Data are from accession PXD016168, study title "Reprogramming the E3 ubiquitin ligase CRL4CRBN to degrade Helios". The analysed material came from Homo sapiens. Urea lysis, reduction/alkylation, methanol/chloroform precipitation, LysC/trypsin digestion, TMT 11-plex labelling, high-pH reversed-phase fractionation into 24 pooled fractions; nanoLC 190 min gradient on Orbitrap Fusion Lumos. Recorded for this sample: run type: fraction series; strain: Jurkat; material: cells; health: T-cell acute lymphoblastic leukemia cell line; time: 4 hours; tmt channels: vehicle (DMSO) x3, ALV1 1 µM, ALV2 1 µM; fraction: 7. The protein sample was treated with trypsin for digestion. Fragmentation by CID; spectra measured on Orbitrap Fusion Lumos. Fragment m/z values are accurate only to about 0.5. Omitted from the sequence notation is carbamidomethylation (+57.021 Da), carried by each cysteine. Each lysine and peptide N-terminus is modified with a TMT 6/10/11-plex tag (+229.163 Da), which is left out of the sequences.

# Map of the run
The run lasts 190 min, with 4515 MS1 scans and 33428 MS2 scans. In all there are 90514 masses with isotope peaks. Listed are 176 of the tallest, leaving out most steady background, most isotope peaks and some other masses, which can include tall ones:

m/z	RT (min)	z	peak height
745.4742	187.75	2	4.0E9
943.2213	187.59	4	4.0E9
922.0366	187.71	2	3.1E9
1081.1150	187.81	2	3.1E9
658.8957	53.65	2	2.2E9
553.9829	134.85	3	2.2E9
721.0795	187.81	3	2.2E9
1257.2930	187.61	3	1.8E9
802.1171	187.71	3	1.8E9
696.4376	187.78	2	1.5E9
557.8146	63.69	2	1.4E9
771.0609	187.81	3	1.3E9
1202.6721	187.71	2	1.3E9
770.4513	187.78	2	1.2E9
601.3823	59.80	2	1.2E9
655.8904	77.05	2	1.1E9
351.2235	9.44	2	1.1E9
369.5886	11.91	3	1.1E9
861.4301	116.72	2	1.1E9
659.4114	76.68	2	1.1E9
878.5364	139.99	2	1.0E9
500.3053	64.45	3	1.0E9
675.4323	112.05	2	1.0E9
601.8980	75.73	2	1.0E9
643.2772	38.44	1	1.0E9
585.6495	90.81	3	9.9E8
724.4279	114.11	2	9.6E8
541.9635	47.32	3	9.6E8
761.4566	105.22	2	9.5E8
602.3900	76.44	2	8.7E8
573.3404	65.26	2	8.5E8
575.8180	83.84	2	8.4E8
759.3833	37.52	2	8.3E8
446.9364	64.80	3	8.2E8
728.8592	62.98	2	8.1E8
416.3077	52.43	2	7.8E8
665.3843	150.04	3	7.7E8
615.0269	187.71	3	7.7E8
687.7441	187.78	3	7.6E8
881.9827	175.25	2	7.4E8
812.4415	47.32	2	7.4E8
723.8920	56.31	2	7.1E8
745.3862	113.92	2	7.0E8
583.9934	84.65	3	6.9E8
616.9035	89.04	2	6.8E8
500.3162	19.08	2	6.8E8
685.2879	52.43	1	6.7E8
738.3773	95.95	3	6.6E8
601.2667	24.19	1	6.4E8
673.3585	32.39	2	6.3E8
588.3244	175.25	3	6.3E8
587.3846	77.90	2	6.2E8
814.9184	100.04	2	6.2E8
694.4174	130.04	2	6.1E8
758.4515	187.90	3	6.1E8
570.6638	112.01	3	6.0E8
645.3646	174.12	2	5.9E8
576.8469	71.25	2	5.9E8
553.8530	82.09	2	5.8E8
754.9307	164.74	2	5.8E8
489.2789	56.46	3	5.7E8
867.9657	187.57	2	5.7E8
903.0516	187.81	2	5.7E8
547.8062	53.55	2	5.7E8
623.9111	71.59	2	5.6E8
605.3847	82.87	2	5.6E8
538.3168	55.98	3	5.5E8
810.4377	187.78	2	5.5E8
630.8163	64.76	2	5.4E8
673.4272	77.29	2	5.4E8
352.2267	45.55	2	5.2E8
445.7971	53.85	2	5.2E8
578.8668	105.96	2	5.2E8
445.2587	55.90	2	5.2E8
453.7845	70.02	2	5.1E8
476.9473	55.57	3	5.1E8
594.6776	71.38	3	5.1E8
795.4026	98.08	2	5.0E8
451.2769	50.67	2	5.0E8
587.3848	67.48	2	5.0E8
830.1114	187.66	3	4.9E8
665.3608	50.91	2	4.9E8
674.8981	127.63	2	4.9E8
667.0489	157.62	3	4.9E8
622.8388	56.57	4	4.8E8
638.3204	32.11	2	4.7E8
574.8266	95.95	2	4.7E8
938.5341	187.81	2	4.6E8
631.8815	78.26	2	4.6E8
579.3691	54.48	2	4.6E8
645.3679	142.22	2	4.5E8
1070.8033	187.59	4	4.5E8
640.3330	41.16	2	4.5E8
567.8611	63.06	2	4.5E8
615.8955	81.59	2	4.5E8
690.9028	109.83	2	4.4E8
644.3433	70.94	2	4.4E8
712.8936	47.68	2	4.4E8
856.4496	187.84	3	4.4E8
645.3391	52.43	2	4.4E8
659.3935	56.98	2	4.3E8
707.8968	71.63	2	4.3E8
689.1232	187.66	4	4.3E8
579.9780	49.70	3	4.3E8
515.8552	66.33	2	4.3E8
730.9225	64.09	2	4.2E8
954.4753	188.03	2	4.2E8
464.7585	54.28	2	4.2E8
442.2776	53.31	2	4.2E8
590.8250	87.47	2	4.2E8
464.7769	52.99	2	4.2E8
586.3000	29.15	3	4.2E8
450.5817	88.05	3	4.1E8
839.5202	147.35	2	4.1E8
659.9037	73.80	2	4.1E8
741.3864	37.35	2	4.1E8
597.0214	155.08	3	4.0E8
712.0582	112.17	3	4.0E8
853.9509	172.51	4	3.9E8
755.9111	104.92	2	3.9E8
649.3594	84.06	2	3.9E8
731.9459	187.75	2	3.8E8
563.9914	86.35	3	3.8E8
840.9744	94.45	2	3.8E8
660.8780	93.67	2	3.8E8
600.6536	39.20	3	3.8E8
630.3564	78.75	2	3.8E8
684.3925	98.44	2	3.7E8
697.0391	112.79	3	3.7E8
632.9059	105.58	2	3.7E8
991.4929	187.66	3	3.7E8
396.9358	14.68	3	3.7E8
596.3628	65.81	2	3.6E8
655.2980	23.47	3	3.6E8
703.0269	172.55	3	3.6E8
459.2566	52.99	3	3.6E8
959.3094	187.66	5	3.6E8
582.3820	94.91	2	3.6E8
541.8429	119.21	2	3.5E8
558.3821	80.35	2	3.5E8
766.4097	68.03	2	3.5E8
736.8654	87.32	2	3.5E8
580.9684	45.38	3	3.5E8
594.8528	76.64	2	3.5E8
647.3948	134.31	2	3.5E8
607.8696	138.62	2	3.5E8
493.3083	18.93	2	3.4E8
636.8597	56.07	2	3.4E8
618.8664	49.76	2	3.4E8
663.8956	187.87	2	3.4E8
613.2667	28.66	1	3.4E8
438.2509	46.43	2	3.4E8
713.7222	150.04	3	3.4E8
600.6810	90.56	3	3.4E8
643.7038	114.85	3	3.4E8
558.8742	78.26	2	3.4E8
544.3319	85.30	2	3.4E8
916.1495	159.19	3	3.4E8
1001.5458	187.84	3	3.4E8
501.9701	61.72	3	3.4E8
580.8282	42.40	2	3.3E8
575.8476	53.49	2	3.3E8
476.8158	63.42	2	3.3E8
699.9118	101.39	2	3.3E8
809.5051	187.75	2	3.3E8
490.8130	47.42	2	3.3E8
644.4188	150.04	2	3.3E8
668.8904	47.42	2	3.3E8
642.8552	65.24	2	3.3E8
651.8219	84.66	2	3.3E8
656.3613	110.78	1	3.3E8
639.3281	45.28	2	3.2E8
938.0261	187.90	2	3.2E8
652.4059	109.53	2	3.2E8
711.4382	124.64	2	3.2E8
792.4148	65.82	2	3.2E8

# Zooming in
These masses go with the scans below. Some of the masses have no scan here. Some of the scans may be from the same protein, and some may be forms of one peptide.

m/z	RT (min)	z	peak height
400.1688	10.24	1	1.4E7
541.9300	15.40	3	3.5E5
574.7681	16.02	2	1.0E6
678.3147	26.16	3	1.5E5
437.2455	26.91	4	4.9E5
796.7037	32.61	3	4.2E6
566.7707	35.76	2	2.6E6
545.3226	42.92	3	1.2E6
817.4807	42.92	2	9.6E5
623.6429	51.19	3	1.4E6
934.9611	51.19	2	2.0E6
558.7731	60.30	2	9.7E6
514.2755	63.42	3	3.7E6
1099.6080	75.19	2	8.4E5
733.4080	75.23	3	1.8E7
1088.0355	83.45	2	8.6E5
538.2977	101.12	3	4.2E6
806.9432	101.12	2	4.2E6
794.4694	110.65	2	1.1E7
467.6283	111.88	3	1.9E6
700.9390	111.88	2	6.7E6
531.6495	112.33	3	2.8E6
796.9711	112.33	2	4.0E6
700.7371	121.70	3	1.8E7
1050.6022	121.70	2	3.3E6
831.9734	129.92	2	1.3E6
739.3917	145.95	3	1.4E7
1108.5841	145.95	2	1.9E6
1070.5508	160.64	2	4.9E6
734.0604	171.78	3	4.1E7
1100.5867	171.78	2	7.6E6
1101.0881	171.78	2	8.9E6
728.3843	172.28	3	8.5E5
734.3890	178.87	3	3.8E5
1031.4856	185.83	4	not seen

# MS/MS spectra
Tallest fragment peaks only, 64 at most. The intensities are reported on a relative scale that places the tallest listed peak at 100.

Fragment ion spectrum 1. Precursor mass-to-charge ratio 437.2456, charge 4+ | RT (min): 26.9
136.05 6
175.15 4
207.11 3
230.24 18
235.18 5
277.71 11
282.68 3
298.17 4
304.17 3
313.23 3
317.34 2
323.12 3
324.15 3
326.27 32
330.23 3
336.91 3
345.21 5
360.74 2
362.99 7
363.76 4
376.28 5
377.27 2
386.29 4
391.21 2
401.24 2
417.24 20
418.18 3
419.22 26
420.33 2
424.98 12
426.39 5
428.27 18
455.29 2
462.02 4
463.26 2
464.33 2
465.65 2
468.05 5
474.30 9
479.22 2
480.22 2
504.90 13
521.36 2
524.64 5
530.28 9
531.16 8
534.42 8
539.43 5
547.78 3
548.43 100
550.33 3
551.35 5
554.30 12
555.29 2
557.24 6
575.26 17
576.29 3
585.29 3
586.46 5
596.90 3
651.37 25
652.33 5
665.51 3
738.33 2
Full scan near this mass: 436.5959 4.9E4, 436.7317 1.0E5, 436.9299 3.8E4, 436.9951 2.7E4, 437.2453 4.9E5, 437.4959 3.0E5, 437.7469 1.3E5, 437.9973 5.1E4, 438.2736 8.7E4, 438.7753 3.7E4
Fragment matches: 175.15 = y1 +R | 304.17 = y2 +E | 417.24 = y3 +L | 554.30 = y4 +H | 277.71 = y4(2+) | 651.37 = y5 +P | 326.27 = y5(2+) | 504.90 = y6(2+) +K | 586.46 = y7(2+) +Y | 424.98 = y8(3+) +T | 345.21 = b1 +D | 474.30 = b2 +E | 575.26 = b3 +T | 738.33 = b4 +Y | 548.43 = b5(2+) +K | 596.90 = b6(2+) +P | 665.51 = b7(2+) +H | 557.24 = b3-H2O | 136.05 = imm. Y | 418.18 = y3 M+1 | 555.29 = y4 M+1 | 576.29 = b3 M+1 | 652.33 = y5 M+1
Peptide: DETYKPHLER
Match probability: 99%
Alternatives: none close
Protein: E3 ubiquitin-protein ligase ZFP91 (ZFP91, Q96JP5)

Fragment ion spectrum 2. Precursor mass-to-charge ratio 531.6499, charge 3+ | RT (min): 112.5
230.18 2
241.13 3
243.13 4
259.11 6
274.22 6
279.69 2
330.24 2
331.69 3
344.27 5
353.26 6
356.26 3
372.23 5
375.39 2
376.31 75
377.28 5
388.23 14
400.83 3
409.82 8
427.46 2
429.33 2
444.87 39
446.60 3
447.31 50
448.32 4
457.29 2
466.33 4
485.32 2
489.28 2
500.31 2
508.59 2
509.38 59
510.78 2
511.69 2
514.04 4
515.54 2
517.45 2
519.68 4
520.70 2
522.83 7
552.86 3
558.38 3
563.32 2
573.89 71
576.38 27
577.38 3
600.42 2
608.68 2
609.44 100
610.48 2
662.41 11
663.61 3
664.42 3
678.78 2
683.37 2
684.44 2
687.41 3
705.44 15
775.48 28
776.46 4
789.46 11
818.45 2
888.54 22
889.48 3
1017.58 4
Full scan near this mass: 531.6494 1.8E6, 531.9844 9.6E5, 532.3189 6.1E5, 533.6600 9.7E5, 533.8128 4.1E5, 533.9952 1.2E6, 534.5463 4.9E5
Fragment matches: 376.31 = y1 +K | 447.31 = y2 +A | 576.38 = y3 +E | 705.44 = y4 +E | 353.26 = y4(2+) | 818.45 = y5 +L | 409.82 = y5(2+) | 466.33 = y6(2+) +L | 522.83 = y7(2+) +I | 662.41 = b4 | 775.48 = b5 +L | 388.23 = b5(2+) | 888.54 = b6 +L | 444.87 = b6(2+) | 1017.58 = b7 +E | 509.38 = b7(2+) | 609.44 = b9(2+) +EA | 558.38 = y3-H2O | 687.41 = y4-H2O | 500.31 = b7-H2O(2+) | 377.28 = y1 M+1 | 577.38 = y3 M+1 | 776.46 = b5 M+1 | 889.48 = b6 M+1
Peptide: AM[Oxidation]TILLEEAK
Match probability: 99%
Alternatives: none close
Protein: Double-stranded RNA-specific adenosine deaminase (ADAR, P55265)

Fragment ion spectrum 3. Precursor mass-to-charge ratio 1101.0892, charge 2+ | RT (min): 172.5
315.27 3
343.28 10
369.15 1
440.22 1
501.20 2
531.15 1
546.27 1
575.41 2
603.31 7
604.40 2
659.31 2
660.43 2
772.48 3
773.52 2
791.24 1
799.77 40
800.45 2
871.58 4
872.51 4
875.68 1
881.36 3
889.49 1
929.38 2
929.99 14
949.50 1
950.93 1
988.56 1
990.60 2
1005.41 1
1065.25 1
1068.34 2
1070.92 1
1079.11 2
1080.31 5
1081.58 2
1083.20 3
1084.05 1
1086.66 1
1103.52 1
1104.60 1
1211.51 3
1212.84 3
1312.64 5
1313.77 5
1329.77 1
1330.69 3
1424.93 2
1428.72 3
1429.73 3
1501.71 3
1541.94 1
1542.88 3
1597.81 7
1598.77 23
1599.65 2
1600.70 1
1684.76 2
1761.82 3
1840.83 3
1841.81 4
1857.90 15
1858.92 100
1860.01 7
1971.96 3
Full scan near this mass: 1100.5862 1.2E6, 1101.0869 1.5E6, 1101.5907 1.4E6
Fragment matches: 659.31 = y5 | 772.48 = y6 +I | 871.58 = y7 +V | 1212.84 = y10 +N[Deamidated]PE | 1501.71 = y13 +GMT | 1598.77 = y14 +P | 799.77 = y14(2+) | 1761.82 = y15 +Y | 881.36 = y15(2+) | 1858.92 = y16 +P | 929.99 = y16(2+) | 343.28 = b1 +I | 603.31 = b3 +PY | 1330.69 = b10 | 1429.73 = b11 +V | 1542.88 = b12 +I | 1840.83 = y16-H2O | 1841.81 = y16-NH3 | 1312.64 = b10-H2O | 315.27 = a1 | 575.41 = a3 | 604.40 = b3 M+1 | 1599.65 = y14 M+1 | 1860.01 = y16 M+1
Peptide: IPYPGMTN[Deamidated]PEVIQNLER
Match probability: 40%
Alternatives: IPYPGMTNPEVIQ[Deamidated]NLER - 30%; IPYPGMTNPEVIQN[Deamidated]LER - 10%; IPYPGMTNPEVIQNLER as its M+1 isotope - 5%
Protein: Tyrosine-protein kinase Lck (LCK, P06239)

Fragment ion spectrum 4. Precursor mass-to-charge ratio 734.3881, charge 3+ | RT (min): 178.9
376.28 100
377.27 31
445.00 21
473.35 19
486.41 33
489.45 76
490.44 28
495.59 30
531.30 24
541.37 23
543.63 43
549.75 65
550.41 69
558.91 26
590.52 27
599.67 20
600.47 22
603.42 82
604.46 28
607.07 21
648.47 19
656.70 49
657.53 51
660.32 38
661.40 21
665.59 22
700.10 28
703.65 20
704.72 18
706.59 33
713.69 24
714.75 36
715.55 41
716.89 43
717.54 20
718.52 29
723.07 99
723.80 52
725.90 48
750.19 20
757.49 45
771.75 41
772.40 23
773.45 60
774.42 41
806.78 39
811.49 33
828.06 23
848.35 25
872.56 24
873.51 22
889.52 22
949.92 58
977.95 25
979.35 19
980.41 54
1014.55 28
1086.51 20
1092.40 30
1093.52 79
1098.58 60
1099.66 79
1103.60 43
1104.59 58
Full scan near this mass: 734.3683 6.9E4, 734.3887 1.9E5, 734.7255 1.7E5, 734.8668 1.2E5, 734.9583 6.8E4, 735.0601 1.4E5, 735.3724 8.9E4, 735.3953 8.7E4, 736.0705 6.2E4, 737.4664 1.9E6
Fragment matches: 531.30 = y4 | 660.32 = y5 +Q[Deamidated] | 773.45 = y6 +I | 872.56 = y7 +V | 1098.58 = y9 +PE | 549.75 = y9(2+) | 607.07 = y10(2+) +N | 657.53 = y11(2+) +T | 723.07 = y12(2+) +M | 603.42 = b3 +IPY | 757.49 = b5 +PG | 1103.60 = b8 +MTN | 665.59 = b10(2+) +PE | 771.75 = b12(2+) +VI | 949.92 = b15(2+) +Q[Deamidated]NL | 648.47 = y11-H2O(2+) | 604.46 = b3 M+1 | 661.40 = y5 M+1
Peptide: IPYPGMTNPEVIQ[Deamidated]NLER
Match probability: 85%
Alternatives: IPYPGMTNPEVIQN[Deamidated]LER - 15%
Protein: Tyrosine-protein kinase Lck (LCK, P06239)

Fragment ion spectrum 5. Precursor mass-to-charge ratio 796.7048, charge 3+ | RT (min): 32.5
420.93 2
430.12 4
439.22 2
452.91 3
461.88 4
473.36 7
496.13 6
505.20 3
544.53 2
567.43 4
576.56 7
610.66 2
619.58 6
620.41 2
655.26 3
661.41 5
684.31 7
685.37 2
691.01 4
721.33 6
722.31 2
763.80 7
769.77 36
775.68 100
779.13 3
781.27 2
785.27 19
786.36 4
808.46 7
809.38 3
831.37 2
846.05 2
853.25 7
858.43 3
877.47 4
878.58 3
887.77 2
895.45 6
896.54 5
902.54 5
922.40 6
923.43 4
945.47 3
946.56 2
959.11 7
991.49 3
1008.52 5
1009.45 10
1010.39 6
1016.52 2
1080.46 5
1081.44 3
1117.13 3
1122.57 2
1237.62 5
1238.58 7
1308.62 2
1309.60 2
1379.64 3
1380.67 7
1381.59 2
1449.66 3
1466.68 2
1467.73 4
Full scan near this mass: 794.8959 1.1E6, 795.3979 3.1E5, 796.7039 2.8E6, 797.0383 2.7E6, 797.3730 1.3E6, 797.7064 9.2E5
Fragment matches: 496.13 = y4 | 684.31 = y6 +ST | 785.27 = y7 +T | 922.40 = y8 +H | 1009.45 = y9 +S | 1080.46 = y10 +A | 1380.67 = y13 +NDA | 473.36 = b2 +EN | 661.41 = b4 +ST | 808.46 = b5 +F | 895.45 = b6 +S | 1008.52 = b7 +I | 1122.57 = b8 +N | 1237.62 = b9 +D | 1308.62 = b10 +A | 1379.64 = b11 +A | 1466.68 = b12 +S | 877.47 = b6-H2O | 1449.66 = b12-NH3 | 685.37 = y6 M+1 | 786.36 = y7 M+1 | 809.38 = b5 M+1 | 923.43 = y8 M+1 | 1010.39 = y9 M+1 | 1081.44 = y10 M+1 | 1381.59 = y13 M+1
Peptide: ENSTFSINDAASHTSTM[Oxidation]SSR
Match probability: 99%
Alternatives: none close
Protein: Signal-induced proliferation-associated 1-like protein 1 (SIPA1L1, O43166)

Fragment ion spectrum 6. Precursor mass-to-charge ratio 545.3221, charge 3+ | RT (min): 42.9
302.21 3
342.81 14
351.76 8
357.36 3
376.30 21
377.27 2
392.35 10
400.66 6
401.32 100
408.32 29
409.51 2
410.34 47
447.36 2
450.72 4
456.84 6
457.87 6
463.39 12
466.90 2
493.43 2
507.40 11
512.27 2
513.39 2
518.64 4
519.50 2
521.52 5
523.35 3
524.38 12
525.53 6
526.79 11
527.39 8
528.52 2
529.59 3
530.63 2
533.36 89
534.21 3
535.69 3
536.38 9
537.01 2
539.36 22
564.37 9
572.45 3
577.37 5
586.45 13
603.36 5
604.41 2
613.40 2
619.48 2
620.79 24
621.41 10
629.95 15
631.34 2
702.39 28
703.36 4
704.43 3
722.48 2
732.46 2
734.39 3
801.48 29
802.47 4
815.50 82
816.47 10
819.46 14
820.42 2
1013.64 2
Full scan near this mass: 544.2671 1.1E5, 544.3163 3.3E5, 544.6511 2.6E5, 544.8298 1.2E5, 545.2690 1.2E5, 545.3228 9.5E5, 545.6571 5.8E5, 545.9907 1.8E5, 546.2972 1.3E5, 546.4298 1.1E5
Fragment matches: 376.30 = y1 +K | 463.39 = y2 +S | 564.37 = y3 +T | 621.41 = y4 +G | 722.48 = y5 +T | 819.46 = y6 +P | 410.34 = y6(2+) | 466.90 = y7(2+) +L | 631.34 = b4 | 702.39 = b5 +A | 815.50 = b6 +L | 408.32 = b6(2+) | 456.84 = b7(2+) +P | 1013.64 = b8 +T | 507.40 = b8(2+) | 586.45 = b10(2+) +GT | 801.48 = y6-H2O | 401.32 = y6-H2O(2+) | 526.79 = b9-H2O(2+) | 577.37 = b10-H2O(2+) | 620.79 = b11-H2O(2+) | 629.95 = b11(2+) or y11-H2O(2+) | 539.36 = parent-H2O(3+) | 377.27 = y1 M+1 | 703.36 = b5 M+1 | 816.47 = b6 M+1 | 820.42 = y6 M+1
Peptide: QTATALPTGTSK
Match probability: 99%
Alternatives: none close
Protein: E3 ubiquitin-protein ligase SIAH1 (SIAH1, Q8IUQ4)

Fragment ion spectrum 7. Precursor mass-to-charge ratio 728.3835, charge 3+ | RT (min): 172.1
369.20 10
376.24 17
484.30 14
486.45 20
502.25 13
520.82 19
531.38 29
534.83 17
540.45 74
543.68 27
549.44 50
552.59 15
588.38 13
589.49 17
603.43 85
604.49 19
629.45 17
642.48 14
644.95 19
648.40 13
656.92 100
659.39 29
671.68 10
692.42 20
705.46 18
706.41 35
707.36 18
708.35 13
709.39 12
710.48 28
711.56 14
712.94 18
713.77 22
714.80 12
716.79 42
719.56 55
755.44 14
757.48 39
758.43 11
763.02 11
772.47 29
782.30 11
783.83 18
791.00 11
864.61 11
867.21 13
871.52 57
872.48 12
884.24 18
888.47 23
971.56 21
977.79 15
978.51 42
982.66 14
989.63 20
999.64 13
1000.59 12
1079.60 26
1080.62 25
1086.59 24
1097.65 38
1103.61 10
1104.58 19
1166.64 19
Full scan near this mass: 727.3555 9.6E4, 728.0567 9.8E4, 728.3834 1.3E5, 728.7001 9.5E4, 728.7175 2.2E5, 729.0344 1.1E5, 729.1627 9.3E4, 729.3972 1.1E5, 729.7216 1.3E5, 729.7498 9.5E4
Against scan 4, this peptide measures about 18.01 Da lighter. Recurring here: scan 4's b3, b5, y4 and y9(2+). Shifted by that mass, divided by the ion's charge: scan 4's b10(2+) to 656.92, b12(2+) to 763.02.
Fragment matches: 531.38 = y4 | 659.39 = y5 +Q | 772.47 = y6 +I | 871.52 = y7 +V | 1097.65 = y9 +PE | 549.44 = y9(2+) | 791.00 = y14(2+) | 603.43 = b3 +IPY | 757.48 = b5 +PG | 888.47 = b6 +M | 989.63 = b7 +T | 1086.59 = b8 +N[Ammonia-loss] | 656.92 = b10(2+) +PE | 706.41 = b11(2+) +V | 763.02 = b12(2+) +I | 884.24 = b14(2+) +QN | 755.44 = y6-NH3 | 540.45 = y9-H2O(2+) | 971.56 = b7-H2O | 534.83 = b8-H2O(2+) | 604.49 = b3 M+1 | 758.43 = b5 M+1
Peptide: IPYPGMTN[Ammonia-loss]PEVIQNLER
Match probability: 90%
Alternatives: none close
Protein: Tyrosine-protein kinase Lck (LCK, P06239)

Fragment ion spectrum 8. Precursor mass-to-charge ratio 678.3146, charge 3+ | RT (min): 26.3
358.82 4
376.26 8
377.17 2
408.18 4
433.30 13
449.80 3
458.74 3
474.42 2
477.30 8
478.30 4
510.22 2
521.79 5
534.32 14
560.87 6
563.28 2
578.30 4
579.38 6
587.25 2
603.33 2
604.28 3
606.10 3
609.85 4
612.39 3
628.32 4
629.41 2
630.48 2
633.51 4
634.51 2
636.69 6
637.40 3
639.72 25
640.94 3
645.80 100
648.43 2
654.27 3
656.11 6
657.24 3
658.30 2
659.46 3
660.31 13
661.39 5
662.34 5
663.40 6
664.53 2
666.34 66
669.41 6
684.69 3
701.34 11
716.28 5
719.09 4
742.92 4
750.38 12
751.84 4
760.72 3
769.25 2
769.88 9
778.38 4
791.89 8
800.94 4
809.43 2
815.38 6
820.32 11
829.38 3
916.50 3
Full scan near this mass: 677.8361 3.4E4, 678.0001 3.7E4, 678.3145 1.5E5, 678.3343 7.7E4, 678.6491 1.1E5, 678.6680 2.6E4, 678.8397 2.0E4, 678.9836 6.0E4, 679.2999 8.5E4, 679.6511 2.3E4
Fragment matches: no assignments
Peptide: not identified

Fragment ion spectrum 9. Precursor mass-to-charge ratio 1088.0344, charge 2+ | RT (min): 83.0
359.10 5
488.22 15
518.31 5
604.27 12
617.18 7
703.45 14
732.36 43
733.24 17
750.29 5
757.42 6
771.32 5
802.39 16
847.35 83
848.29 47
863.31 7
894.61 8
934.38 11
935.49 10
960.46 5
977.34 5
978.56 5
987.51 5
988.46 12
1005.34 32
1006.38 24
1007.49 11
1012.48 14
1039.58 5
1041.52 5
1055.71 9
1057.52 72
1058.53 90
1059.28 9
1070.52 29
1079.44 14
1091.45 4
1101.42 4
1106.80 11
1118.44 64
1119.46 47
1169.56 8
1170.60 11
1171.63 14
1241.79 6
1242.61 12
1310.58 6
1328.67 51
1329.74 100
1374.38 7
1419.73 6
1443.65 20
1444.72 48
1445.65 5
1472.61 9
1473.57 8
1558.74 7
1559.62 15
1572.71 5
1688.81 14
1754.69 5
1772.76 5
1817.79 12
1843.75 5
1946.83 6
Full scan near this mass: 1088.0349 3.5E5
Fragment matches: 604.27 = y6 | 703.45 = y7 +V | 960.46 = y9 +QE | 1057.52 = y10 +P | 1170.60 = y11 +L | 1241.79 = y12 +A | 1328.67 = y13 +S | 1443.65 = y14 +D | 1558.74 = y15 +D | 359.10 = b1 +E | 488.22 = b2 +E | 617.18 = b3 +E | 732.36 = b4 +D | 847.35 = b5 +D | 934.38 = b6 +S | 1005.34 = b7 +A | 1118.44 = b8 +L | 1472.61 = b11 +PQE | 1039.58 = y10-H2O | 1310.58 = y13-H2O | 987.51 = b7-H2O | 1101.42 = b8-NH3 | 1754.69 = b14-NH3 | 977.34 = a7 | 733.24 = b4 M+1 | 848.29 = b5 M+1 | 1006.38 = b7 M+1 | 1119.46 = b8 M+1 | 1473.57 = b11 M+1
Peptide: EEEDDSALPQEVSIAASR
Match probability: 99%
Alternatives: none close
Protein: E3 ubiquitin-protein ligase ZFP91 (ZFP91, Q96JP5)

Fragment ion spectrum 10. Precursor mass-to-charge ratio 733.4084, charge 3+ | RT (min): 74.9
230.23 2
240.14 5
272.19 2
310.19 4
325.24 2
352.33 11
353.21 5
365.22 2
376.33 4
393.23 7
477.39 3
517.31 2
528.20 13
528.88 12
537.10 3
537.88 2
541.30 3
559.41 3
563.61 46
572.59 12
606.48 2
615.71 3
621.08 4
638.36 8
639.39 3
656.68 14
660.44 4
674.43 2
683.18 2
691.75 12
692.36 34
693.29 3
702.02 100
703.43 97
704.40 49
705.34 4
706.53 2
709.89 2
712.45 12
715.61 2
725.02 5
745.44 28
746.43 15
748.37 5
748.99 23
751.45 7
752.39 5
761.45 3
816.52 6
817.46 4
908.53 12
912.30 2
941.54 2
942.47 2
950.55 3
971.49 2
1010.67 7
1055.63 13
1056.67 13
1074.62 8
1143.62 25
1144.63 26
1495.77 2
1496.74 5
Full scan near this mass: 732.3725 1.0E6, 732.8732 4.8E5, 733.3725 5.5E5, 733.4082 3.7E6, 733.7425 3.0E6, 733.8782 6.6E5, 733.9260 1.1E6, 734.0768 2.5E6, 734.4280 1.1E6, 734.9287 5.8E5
Fragment matches: 376.33 = y1 +K | 477.39 = y2 +T | 606.48 = y3 +E | 703.43 = y4 +P | 352.33 = y4(2+) | 816.52 = y5 +I | 1055.63 = y8 +PAA | 559.41 = b3 +NTN | 745.44 = b5 +SV | 971.49 = b7 +PE | 1143.62 = b9 +TA | 572.59 = b9(2+) | 621.08 = b10(2+) +P | 656.68 = b11(2+) +A | 692.36 = b12(2+) +A | 1495.77 = b13 +I | 748.37 = b13(2+) | 941.54 = y7-NH3 | 541.30 = b3-H2O | 528.20 = y8(2+) or b8-H2O(2+) | 563.61 = b9-H2O(2+) or y9(2+) | 704.40 = y4 M+1 | 746.43 = b5 M+1 | 942.47 = y7-NH3 M+1
Peptide: NTNSVPETAPAAIPETK
Match probability: 99%
Alternatives: none close
Protein: Double-stranded RNA-specific adenosine deaminase (ADAR, P55265)

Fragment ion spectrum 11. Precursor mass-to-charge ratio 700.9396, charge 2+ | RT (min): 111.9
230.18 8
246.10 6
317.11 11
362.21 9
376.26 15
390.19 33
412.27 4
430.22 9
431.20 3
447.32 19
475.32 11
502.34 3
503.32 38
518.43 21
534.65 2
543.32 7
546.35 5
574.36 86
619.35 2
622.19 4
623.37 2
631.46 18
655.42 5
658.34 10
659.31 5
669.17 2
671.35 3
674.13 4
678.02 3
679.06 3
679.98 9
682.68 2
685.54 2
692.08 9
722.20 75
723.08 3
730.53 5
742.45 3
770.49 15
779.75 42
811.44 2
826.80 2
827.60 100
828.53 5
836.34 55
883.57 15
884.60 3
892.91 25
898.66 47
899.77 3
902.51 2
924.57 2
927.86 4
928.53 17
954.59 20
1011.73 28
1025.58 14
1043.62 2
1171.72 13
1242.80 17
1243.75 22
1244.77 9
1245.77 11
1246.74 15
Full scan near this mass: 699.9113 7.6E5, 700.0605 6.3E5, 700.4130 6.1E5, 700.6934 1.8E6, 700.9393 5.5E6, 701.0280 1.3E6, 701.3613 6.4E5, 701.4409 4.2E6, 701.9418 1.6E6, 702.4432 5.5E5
Fragment matches: 376.26 = y1 +K | 447.32 = y2 +A | 518.43 = y3 +A | 631.46 = y4 +L | 730.53 = y5 +V | 827.60 = y6 +P | 898.66 = y7 +A | 1011.73 = y8 +I | 390.19 = b1 +C | 503.32 = b2 +I | 574.36 = b3 +A | 671.35 = b4 +P | 770.49 = b5 +V | 883.57 = b6 +L | 954.59 = b7 +A | 1025.58 = b8 +A | 430.22 = y2-NH3 | 362.21 = a1 | 475.32 = a2 | 546.35 = a3 | 742.45 = a5 | 692.08 = parent-H2O(2+) | 431.20 = y2-NH3 M+1 | 828.53 = y6 M+1 | 884.60 = b6 M+1 | 899.77 = y7 M+1
Peptide: CIAPVLAAK
Match probability: 99%
Alternatives: none close
Protein: Glutamine amidotransferase-like class 1 domain-containing protein 3, mitochondrial (GATD3, P0DPI2)

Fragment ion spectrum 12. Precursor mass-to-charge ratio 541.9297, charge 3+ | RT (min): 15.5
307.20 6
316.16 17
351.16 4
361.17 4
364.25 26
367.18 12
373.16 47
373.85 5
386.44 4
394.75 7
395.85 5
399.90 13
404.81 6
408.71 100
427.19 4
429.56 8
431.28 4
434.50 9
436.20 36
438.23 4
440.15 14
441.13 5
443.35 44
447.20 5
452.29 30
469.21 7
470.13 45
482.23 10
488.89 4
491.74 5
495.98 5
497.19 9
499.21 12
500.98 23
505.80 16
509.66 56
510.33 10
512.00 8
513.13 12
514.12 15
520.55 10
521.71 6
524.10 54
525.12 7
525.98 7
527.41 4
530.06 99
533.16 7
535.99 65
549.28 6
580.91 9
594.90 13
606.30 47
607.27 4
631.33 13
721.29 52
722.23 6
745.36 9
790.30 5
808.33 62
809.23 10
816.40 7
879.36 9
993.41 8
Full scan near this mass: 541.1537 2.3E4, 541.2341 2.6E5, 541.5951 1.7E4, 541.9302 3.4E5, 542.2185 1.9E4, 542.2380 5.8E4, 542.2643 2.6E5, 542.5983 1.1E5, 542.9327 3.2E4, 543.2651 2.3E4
Fragment matches: 436.20 = y3 +CTR | 549.28 = y4 +L | 606.30 = y5 +G | 721.29 = y6 +D | 361.17 = y6(2+) | 808.33 = y7 +S | 404.81 = y7(2+) | 879.36 = y8 +A | 440.15 = y8(2+) | 993.41 = y9 +N | 497.19 = y9(2+) | 367.18 = b1 +H | 631.33 = b3 +YT | 316.16 = b3(2+) | 745.36 = b4 +N | 373.16 = b4(2+) | 816.40 = b5 +A | 408.71 = b5(2+) | 452.29 = b6(2+) +S | 509.66 = b7(2+) +D | 594.90 = b9(2+) +GL | 790.30 = y7-H2O | 443.35 = b6-H2O(2+) | 535.99 = parent-H2O(3+) | 607.27 = y5 M+1 | 722.23 = y6 M+1 | 809.23 = y7 M+1
Peptide: HYTNASDGLCTR
Match probability: 99%
Alternatives: none close
Protein: Tyrosine-protein kinase Lck (LCK, P06239)

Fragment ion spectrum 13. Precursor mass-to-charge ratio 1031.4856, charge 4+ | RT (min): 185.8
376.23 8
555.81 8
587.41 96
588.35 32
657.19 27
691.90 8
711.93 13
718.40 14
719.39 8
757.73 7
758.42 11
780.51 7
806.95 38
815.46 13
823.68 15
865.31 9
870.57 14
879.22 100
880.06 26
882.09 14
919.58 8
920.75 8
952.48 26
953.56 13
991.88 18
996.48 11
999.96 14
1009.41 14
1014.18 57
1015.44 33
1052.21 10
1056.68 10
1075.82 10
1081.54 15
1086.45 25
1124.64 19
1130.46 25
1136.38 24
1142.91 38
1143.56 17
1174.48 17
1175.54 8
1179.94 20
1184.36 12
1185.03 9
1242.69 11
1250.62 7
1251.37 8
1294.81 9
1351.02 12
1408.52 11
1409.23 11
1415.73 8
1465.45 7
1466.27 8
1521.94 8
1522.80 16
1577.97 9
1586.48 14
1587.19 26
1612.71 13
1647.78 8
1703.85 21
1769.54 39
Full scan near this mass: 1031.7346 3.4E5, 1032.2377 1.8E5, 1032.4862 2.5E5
Fragment matches: 376.23 = y1 +K | 587.41 = y3 +PN | 718.40 = y4 +M | 865.31 = y5 +M[Oxidation] | 952.48 = y6 +S | 1081.54 = y7 +E | 920.75 = y14(2+) | 1184.36 = y19(2+) | 555.81 = b9(2+) | 657.19 = b11(2+) +MA | 757.73 = b13(2+) +SD | 879.22 = b15(2+) +NQ | 991.88 = b17(2+) +PE | 1086.45 = b19(2+) +GM | 1142.91 = b20(2+) +I | 1250.62 = b22(2+) +SE | 1351.02 = b24(2+) +SL | 1408.52 = b25(2+) +D | 1465.45 = b26(2+) +N | 1521.94 = b27(2+) +L | 1586.48 = b28(2+) +E | 780.51 = a6 | 588.35 = y3 M+1 | 953.56 = y6 M+1
Peptide: ALHGEATNSMASDNQPEGMISESLDNLESM[Oxidation]MPNK
Match probability: 90%
Alternatives: ALHGEATNSMASDNQPEGMISESLDNLESMM[Oxidation]PNK - 5%
Protein: Double-stranded RNA-specific adenosine deaminase (ADAR, P55265)

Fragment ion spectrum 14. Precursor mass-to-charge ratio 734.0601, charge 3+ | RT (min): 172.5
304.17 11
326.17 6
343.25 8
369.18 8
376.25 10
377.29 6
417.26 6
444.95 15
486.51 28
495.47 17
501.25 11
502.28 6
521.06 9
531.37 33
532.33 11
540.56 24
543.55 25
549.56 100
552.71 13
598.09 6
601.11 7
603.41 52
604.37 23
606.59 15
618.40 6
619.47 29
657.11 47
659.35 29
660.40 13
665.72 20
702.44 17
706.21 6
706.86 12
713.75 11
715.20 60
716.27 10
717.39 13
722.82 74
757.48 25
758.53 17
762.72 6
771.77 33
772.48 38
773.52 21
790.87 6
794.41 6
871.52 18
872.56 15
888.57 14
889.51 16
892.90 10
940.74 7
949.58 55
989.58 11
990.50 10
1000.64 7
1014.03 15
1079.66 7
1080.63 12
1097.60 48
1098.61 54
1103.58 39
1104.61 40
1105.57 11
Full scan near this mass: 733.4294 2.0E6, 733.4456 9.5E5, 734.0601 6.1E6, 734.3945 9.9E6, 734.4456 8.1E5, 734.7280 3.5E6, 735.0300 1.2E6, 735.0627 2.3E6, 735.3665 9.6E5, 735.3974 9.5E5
Relative to scan 4, the neutral mass is about 0.98 Da lighter. Recurring here: scan 4's b5, b8, b12(2+), y4, y9(2+), y10(2+), y11(2+) and y12(2+).
Fragment matches: 304.17 = y2 +ER | 417.26 = y3 +L | 531.37 = y4 +N | 659.35 = y5 +Q | 772.48 = y6 +I | 871.52 = y7 +V | 1000.64 = y8 +E | 1097.60 = y9 +P | 549.56 = y9(2+) | 606.59 = y10(2+) +N | 657.11 = y11(2+) +T | 722.82 = y12(2+) +M | 343.25 = b1 +I | 603.41 = b3 +PY | 757.48 = b5 +PG | 888.57 = b6 +M | 989.58 = b7 +T | 1103.58 = b8 +N | 601.11 = b9(2+) +P | 715.20 = b11(2+) +EV | 771.77 = b12(2+) +I | 1079.66 = y9-H2O | 1080.63 = y9-NH3 | 543.55 = b8-H2O(2+) | 532.33 = y4 M+1 | 604.37 = b3 M+1 | 660.40 = y5 M+1 | 773.52 = y6 M+1
Peptide: IPYPGMTNPEVIQNLER
Match probability: 99%
Alternatives: none close
Protein: Tyrosine-protein kinase Lck (LCK, P06239)

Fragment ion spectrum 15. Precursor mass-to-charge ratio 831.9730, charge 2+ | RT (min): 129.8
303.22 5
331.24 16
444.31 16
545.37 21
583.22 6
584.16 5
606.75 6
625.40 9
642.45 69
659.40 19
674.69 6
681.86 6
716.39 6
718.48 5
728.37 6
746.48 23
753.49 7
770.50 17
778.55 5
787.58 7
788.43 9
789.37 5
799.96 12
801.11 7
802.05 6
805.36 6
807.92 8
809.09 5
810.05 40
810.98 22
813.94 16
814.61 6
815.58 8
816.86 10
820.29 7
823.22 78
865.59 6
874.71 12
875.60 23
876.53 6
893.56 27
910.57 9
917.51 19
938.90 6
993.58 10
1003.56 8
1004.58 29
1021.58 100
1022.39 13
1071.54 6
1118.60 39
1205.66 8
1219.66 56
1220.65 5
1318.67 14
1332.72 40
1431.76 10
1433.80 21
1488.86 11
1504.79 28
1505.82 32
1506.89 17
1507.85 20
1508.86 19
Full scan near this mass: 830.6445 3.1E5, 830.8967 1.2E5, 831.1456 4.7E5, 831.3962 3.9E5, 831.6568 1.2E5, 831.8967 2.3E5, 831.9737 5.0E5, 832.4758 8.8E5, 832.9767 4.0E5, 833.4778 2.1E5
Fragment matches: 642.45 = y6 | 770.50 = y7 +Q | 917.51 = y8 +F | 1004.58 = y9 +S | 1118.60 = y10 +N | 1219.66 = y11 +T | 1332.72 = y12 +L | 331.24 = b1 +T | 444.31 = b2 +L | 659.40 = b4 +TN | 746.48 = b5 +S | 893.56 = b6 +F | 1021.58 = b7 +Q | 1205.66 = b9 +PS | 1318.67 = b10 +L | 1431.76 = b11 +L | 1488.86 = b12 +G | 625.40 = y6-NH3 | 753.49 = y7-NH3 | 728.37 = b5-H2O | 875.60 = b6-H2O | 1003.56 = b7-H2O | 303.22 = a1 | 718.48 = a5 | 865.59 = a6 | 993.58 = a7 | 545.37 = y5 or b3 | 823.22 = parent-H2O(2+) | 1022.39 = b7 M+1 | 1220.65 = y11 M+1
Peptide: TLTNSFQPSLLGR
Match probability: 99%
Alternatives: none close
Protein: Double-stranded RNA-specific adenosine deaminase (ADAR, P55265)

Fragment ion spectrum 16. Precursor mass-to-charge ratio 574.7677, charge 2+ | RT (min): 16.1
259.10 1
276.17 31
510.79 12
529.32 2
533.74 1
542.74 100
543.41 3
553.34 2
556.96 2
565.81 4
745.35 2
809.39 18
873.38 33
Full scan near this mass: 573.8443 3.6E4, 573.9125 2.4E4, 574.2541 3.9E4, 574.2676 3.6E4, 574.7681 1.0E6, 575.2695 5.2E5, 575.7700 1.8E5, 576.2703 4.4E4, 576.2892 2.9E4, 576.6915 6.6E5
Fragment matches: 276.17 = y2 +TR | 873.38 = b5 | 259.10 = y2-NH3 | 565.81 = parent-H2O(2+)
Peptide: M[Oxidation]M[Oxidation]SFDTR
Match probability: 60%
Alternatives: none close
Protein: Guanine nucleotide-binding protein subunit alpha-13 (GNA13, Q14344), if the peptide is right

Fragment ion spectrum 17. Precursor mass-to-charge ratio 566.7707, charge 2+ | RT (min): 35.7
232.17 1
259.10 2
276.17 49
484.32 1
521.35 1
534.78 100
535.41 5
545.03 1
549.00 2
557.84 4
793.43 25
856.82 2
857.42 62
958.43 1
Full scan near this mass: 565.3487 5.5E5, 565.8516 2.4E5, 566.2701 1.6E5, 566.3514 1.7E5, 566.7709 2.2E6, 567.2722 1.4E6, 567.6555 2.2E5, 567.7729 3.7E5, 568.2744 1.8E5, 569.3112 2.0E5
Fragment matches: 276.17 = y2 +TR | 857.42 = b5 | 958.43 = b6 +T | 557.84 = parent-H2O(2+)
Peptide: M[Oxidation]MSFDTR
Match probability: 50%
Alternatives: MM[Oxidation]SFDTR - 40%
Protein: Guanine nucleotide-binding protein subunit alpha-13 (GNA13, Q14344)

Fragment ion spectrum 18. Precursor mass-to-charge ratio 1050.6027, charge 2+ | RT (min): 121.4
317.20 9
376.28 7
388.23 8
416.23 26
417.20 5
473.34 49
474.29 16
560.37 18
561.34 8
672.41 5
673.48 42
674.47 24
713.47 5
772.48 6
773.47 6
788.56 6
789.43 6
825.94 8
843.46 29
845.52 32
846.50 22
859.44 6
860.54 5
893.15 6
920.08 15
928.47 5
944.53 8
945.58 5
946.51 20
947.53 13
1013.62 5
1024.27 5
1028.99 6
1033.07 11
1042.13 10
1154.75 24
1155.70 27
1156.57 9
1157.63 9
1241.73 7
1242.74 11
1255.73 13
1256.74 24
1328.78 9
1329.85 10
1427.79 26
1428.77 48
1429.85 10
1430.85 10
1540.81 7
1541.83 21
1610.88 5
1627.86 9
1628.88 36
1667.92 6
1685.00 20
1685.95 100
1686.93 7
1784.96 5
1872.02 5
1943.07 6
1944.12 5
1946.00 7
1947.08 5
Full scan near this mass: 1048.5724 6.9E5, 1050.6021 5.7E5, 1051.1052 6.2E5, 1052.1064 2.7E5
Fragment matches: 376.28 = y1 +K | 473.34 = y2 +P | 560.37 = y3 +S | 673.48 = y4 +I | 788.56 = y5 +D | 845.52 = y6 +G | 944.53 = y7 +V | 1154.75 = y9 +PL | 1241.73 = y10 +S | 1328.78 = y11 +S | 1429.85 = y12 +T | 1685.00 = y15 +PGT | 843.46 = y15(2+) | 317.20 = b1 +S | 416.23 = b2 +V | 772.48 = b6 | 859.44 = b7 +S | 946.51 = b8 +S | 1255.73 = b11 +PLV | 1427.79 = b13 +GD | 1540.81 = b14 +I | 1627.86 = b15 +S | 1667.92 = y15-NH3 | 928.47 = b8-H2O | 1610.88 = b15-NH3 | 388.23 = a2 | 417.20 = b2 M+1 | 474.29 = y2 M+1 | 561.34 = y3 M+1 | 674.47 = y4 M+1 | 846.50 = y6 M+1 | 945.58 = y7 M+1 | 947.53 = b8 M+1 | 1430.85 = y12 M+1
Peptide: SVPGTTSSPLVGDISPK
Match probability: 99%
Alternatives: none close
Protein: Sex comb on midleg-like protein 2 (SCML2, Q9UQR0)

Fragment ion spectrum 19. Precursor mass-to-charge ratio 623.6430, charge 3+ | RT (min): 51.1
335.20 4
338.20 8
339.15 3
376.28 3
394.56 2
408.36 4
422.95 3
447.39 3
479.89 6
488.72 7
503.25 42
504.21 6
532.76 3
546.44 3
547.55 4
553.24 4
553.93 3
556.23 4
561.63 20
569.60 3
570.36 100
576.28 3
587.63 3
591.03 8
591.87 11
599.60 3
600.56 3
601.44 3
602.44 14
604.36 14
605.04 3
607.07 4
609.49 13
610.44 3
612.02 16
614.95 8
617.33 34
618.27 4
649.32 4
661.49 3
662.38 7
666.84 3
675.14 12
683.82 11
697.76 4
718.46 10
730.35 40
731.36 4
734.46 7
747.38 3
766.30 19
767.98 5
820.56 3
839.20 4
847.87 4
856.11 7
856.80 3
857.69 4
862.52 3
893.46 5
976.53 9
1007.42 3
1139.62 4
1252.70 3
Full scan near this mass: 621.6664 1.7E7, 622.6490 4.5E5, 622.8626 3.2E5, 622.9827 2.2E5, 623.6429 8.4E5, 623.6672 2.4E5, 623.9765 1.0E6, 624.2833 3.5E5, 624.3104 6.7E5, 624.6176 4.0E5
Fragment matches: 335.20 = y2 +CR | 503.25 = y4 +PA | 617.33 = y5 +N | 730.35 = y6 +L | 893.46 = y7 +Y | 447.39 = y7(2+) | 1007.42 = y8 +N | 532.76 = y9(2+) +G | 576.28 = y10(2+) +S | 604.36 = b4 | 718.46 = b5 +N | 862.52 = b7 +SG | 976.53 = b8 +N | 1139.62 = b9 +Y | 570.36 = b9(2+) | 1252.70 = b10 +L | 683.82 = b11(2+) +N | 561.63 = b9-H2O(2+) | 675.14 = b11-H2O(2+) | 376.28 = a2 | 618.27 = y5 M+1 | 731.36 = y6 M+1
Peptide: SSSLNSGNYLNPACR
Match probability: 99%
Alternatives: none close
Protein: Sex comb on midleg-like protein 2 (SCML2, Q9UQR0)

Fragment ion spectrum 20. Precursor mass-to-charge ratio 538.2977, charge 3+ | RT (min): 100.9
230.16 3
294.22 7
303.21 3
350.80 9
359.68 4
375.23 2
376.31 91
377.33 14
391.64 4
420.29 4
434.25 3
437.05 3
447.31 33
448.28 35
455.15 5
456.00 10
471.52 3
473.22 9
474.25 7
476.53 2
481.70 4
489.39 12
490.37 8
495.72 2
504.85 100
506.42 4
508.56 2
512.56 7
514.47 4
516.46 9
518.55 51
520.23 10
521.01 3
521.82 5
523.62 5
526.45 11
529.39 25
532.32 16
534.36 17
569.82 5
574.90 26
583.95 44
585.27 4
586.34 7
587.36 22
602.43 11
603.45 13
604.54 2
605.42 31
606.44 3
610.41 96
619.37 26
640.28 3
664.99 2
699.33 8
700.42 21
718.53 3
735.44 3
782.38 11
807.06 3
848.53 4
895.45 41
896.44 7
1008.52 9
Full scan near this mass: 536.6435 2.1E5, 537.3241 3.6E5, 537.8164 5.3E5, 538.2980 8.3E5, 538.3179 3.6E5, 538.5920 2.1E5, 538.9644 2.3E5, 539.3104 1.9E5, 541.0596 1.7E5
Fragment matches: 376.31 = y1 +K | 447.31 = y2 +A | 534.36 = y3 +S | 605.42 = y4 +A | 303.21 = y4(2+) | 718.53 = y5 +L | 359.68 = y5(2+) | 782.38 = b4 | 895.45 = b5 +L | 448.28 = b5(2+) | 1008.52 = b6 +L | 504.85 = b6(2+) | 583.95 = b8(2+) +AS | 619.37 = b9(2+) +A | 516.46 = y3-H2O | 587.36 = y4-H2O | 350.80 = y5-H2O(2+) | 603.45 = y9-H2O(2+) | 574.90 = b8-H2O(2+) | 610.41 = b9-H2O(2+) | 532.32 = parent-H2O(3+) | 377.33 = y1 M+1 | 606.44 = y4 M+1 | 896.44 = b5 M+1
Peptide: CYNDLLASAK
Match probability: 99%
Alternatives: none close
Protein: Centrosomal protein of 55 kDa (CEP55, Q53EZ4)

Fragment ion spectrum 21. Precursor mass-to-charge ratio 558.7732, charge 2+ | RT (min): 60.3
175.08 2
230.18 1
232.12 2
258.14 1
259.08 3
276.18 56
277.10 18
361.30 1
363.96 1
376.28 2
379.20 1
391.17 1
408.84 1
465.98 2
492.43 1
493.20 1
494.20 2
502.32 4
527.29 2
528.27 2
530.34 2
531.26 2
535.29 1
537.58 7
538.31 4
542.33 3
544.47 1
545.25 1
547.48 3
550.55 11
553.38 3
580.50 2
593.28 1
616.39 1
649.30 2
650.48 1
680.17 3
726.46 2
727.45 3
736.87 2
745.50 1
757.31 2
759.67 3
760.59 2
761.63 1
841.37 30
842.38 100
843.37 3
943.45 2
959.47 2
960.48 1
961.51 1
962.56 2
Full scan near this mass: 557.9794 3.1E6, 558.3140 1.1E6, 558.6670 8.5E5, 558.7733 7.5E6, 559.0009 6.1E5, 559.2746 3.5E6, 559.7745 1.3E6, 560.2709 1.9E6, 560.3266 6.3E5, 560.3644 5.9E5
Fragment matches: 276.18 = y2 +TR | 538.31 = y4 +FD | 841.37 = b5 | 259.08 = y2-NH3
Peptide: MMSFDTR
Match probability: 99%
Alternatives: none close
Protein: Guanine nucleotide-binding protein subunit alpha-13 (GNA13, Q14344)

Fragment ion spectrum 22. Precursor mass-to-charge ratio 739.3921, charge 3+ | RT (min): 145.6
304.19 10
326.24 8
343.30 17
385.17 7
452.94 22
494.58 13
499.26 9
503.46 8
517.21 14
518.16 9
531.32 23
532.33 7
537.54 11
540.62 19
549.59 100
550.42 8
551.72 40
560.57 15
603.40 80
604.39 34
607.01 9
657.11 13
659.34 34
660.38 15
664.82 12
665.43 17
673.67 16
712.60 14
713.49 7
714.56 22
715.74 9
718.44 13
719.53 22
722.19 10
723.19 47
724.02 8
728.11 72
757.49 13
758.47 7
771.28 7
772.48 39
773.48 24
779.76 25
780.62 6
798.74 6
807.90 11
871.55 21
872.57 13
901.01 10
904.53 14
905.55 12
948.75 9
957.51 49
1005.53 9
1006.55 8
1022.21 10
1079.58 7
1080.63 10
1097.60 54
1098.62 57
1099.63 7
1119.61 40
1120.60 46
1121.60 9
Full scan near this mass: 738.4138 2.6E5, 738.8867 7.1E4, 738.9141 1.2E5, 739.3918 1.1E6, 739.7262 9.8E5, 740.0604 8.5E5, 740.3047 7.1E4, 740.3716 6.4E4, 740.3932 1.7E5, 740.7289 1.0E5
Against scan 14, this peptide measures about 16.00 Da heavier. Recurring here: that scan's y2, y4, y5, y6, y7, y9, y9(2+) and y11(2+). Shifted by that mass, divided by the ion's charge: scan 14's b6 to 904.53, b7 to 1005.53, b8 to 1119.61, b11(2+) to 723.19, b12(2+) to 779.76.
Fragment matches: 304.19 = y2 +ER | 531.32 = y4 +NL | 659.34 = y5 +Q | 772.48 = y6 +I | 871.55 = y7 +V | 1097.60 = y9 +PE | 549.59 = y9(2+) | 657.11 = y11(2+) +TN | 343.30 = b1 +I | 603.40 = b3 +PY | 757.49 = b5 +PG | 904.53 = b6 +M[Oxidation] | 1005.53 = b7 +T | 503.46 = b7(2+) | 1119.61 = b8 +N | 560.57 = b8(2+) | 673.67 = b10(2+) +PE | 723.19 = b11(2+) +V | 779.76 = b12(2+) +I | 1079.58 = y9-H2O | 1080.63 = y9-NH3 | 532.33 = y4 M+1 | 604.39 = b3 M+1 | 660.38 = y5 M+1 | 758.47 = b5 M+1 | 773.48 = y6 M+1 | 872.57 = y7 M+1
Peptide: IPYPGM[Oxidation]TNPEVIQNLER
Match probability: 99%
Alternatives: none close
Protein: Tyrosine-protein kinase Lck (LCK, P06239)

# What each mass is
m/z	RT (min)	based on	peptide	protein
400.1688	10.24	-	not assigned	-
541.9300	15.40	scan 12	HYTNASDGLCTR	LCK
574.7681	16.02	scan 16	M[Oxidation]M[Oxidation]SFDTR (uncertain)	GNA13, if the peptide is right
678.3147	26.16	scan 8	not assigned	-
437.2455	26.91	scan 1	DETYKPHLER	ZFP91
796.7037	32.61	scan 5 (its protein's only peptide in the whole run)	ENSTFSINDAASHTSTM[Oxidation]SSR	SIPA1L1 (rests on one peptide)
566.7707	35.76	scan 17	M[Oxidation]MSFDTR (site uncertain)	GNA13
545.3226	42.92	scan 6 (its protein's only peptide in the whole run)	QTATALPTGTSK	SIAH1 (rests on one peptide)
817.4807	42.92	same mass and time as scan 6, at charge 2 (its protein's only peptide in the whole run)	QTATALPTGTSK	SIAH1 (rests on one peptide)
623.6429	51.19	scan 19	SSSLNSGNYLNPACR	SCML2
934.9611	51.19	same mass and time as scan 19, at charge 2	SSSLNSGNYLNPACR	SCML2
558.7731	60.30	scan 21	MMSFDTR	GNA13
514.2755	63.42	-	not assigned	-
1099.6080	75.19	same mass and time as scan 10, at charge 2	NTNSVPETAPAAIPETK	ADAR
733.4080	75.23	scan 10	NTNSVPETAPAAIPETK	ADAR
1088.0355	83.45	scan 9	EEEDDSALPQEVSIAASR	ZFP91
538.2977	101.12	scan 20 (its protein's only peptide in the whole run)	CYNDLLASAK	CEP55 (rests on one peptide)
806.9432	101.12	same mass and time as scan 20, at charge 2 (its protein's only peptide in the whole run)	CYNDLLASAK	CEP55 (rests on one peptide)
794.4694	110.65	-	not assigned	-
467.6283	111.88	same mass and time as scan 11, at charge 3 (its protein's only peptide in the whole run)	CIAPVLAAK	GATD3 (rests on one peptide)
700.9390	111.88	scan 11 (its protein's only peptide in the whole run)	CIAPVLAAK	GATD3 (rests on one peptide)
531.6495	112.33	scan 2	AM[Oxidation]TILLEEAK	ADAR
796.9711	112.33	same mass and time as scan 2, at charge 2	AM[Oxidation]TILLEEAK	ADAR
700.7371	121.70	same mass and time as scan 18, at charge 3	SVPGTTSSPLVGDISPK	SCML2
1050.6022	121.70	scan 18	SVPGTTSSPLVGDISPK	SCML2
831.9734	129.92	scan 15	TLTNSFQPSLLGR	ADAR
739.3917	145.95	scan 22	IPYPGM[Oxidation]TNPEVIQNLER	LCK
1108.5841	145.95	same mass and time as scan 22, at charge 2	IPYPGM[Oxidation]TNPEVIQNLER	LCK
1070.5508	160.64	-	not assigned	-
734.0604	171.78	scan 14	IPYPGMTNPEVIQNLER	LCK
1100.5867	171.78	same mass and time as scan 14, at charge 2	IPYPGMTNPEVIQNLER	LCK
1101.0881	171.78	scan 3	IPYPGMTN[Deamidated]PEVIQNLER (uncertain)	LCK
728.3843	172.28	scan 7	IPYPGMTN[Ammonia-loss]PEVIQNLER	LCK
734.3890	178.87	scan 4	IPYPGMTNPEVIQ[Deamidated]NLER (site uncertain)	LCK
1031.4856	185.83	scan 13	ALHGEATNSMASDNQPEGMISESLDNLESM[Oxidation]MPNK (site uncertain)	ADAR

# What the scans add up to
- Scans 1 and 9: 2 peptides of E3 ubiquitin-protein ligase ZFP91 (ZFP91, Q96JP5). These scans cover residues 130-147 and 232-241 of its 570 residues.
- Scans 2, 10, 13 and 15: 4 peptides of Double-stranded RNA-specific adenosine deaminase (ADAR, P55265). These scans cover residues 368-384, 565-574, 679-712 and 854-866 of its 1226 residues.
- Scans 3, 4, 7, 12, 14 and 22: 2 peptides of Tyrosine-protein kinase Lck (LCK, P06239). These scans cover residues 208-219 and 439-455 of its 509 residues.
- Scans 18 and 19: 2 peptides of Sex comb on midleg-like protein 2 (SCML2, Q9UQR0). These scans cover residues 546-560 and 576-592 of its 700 residues.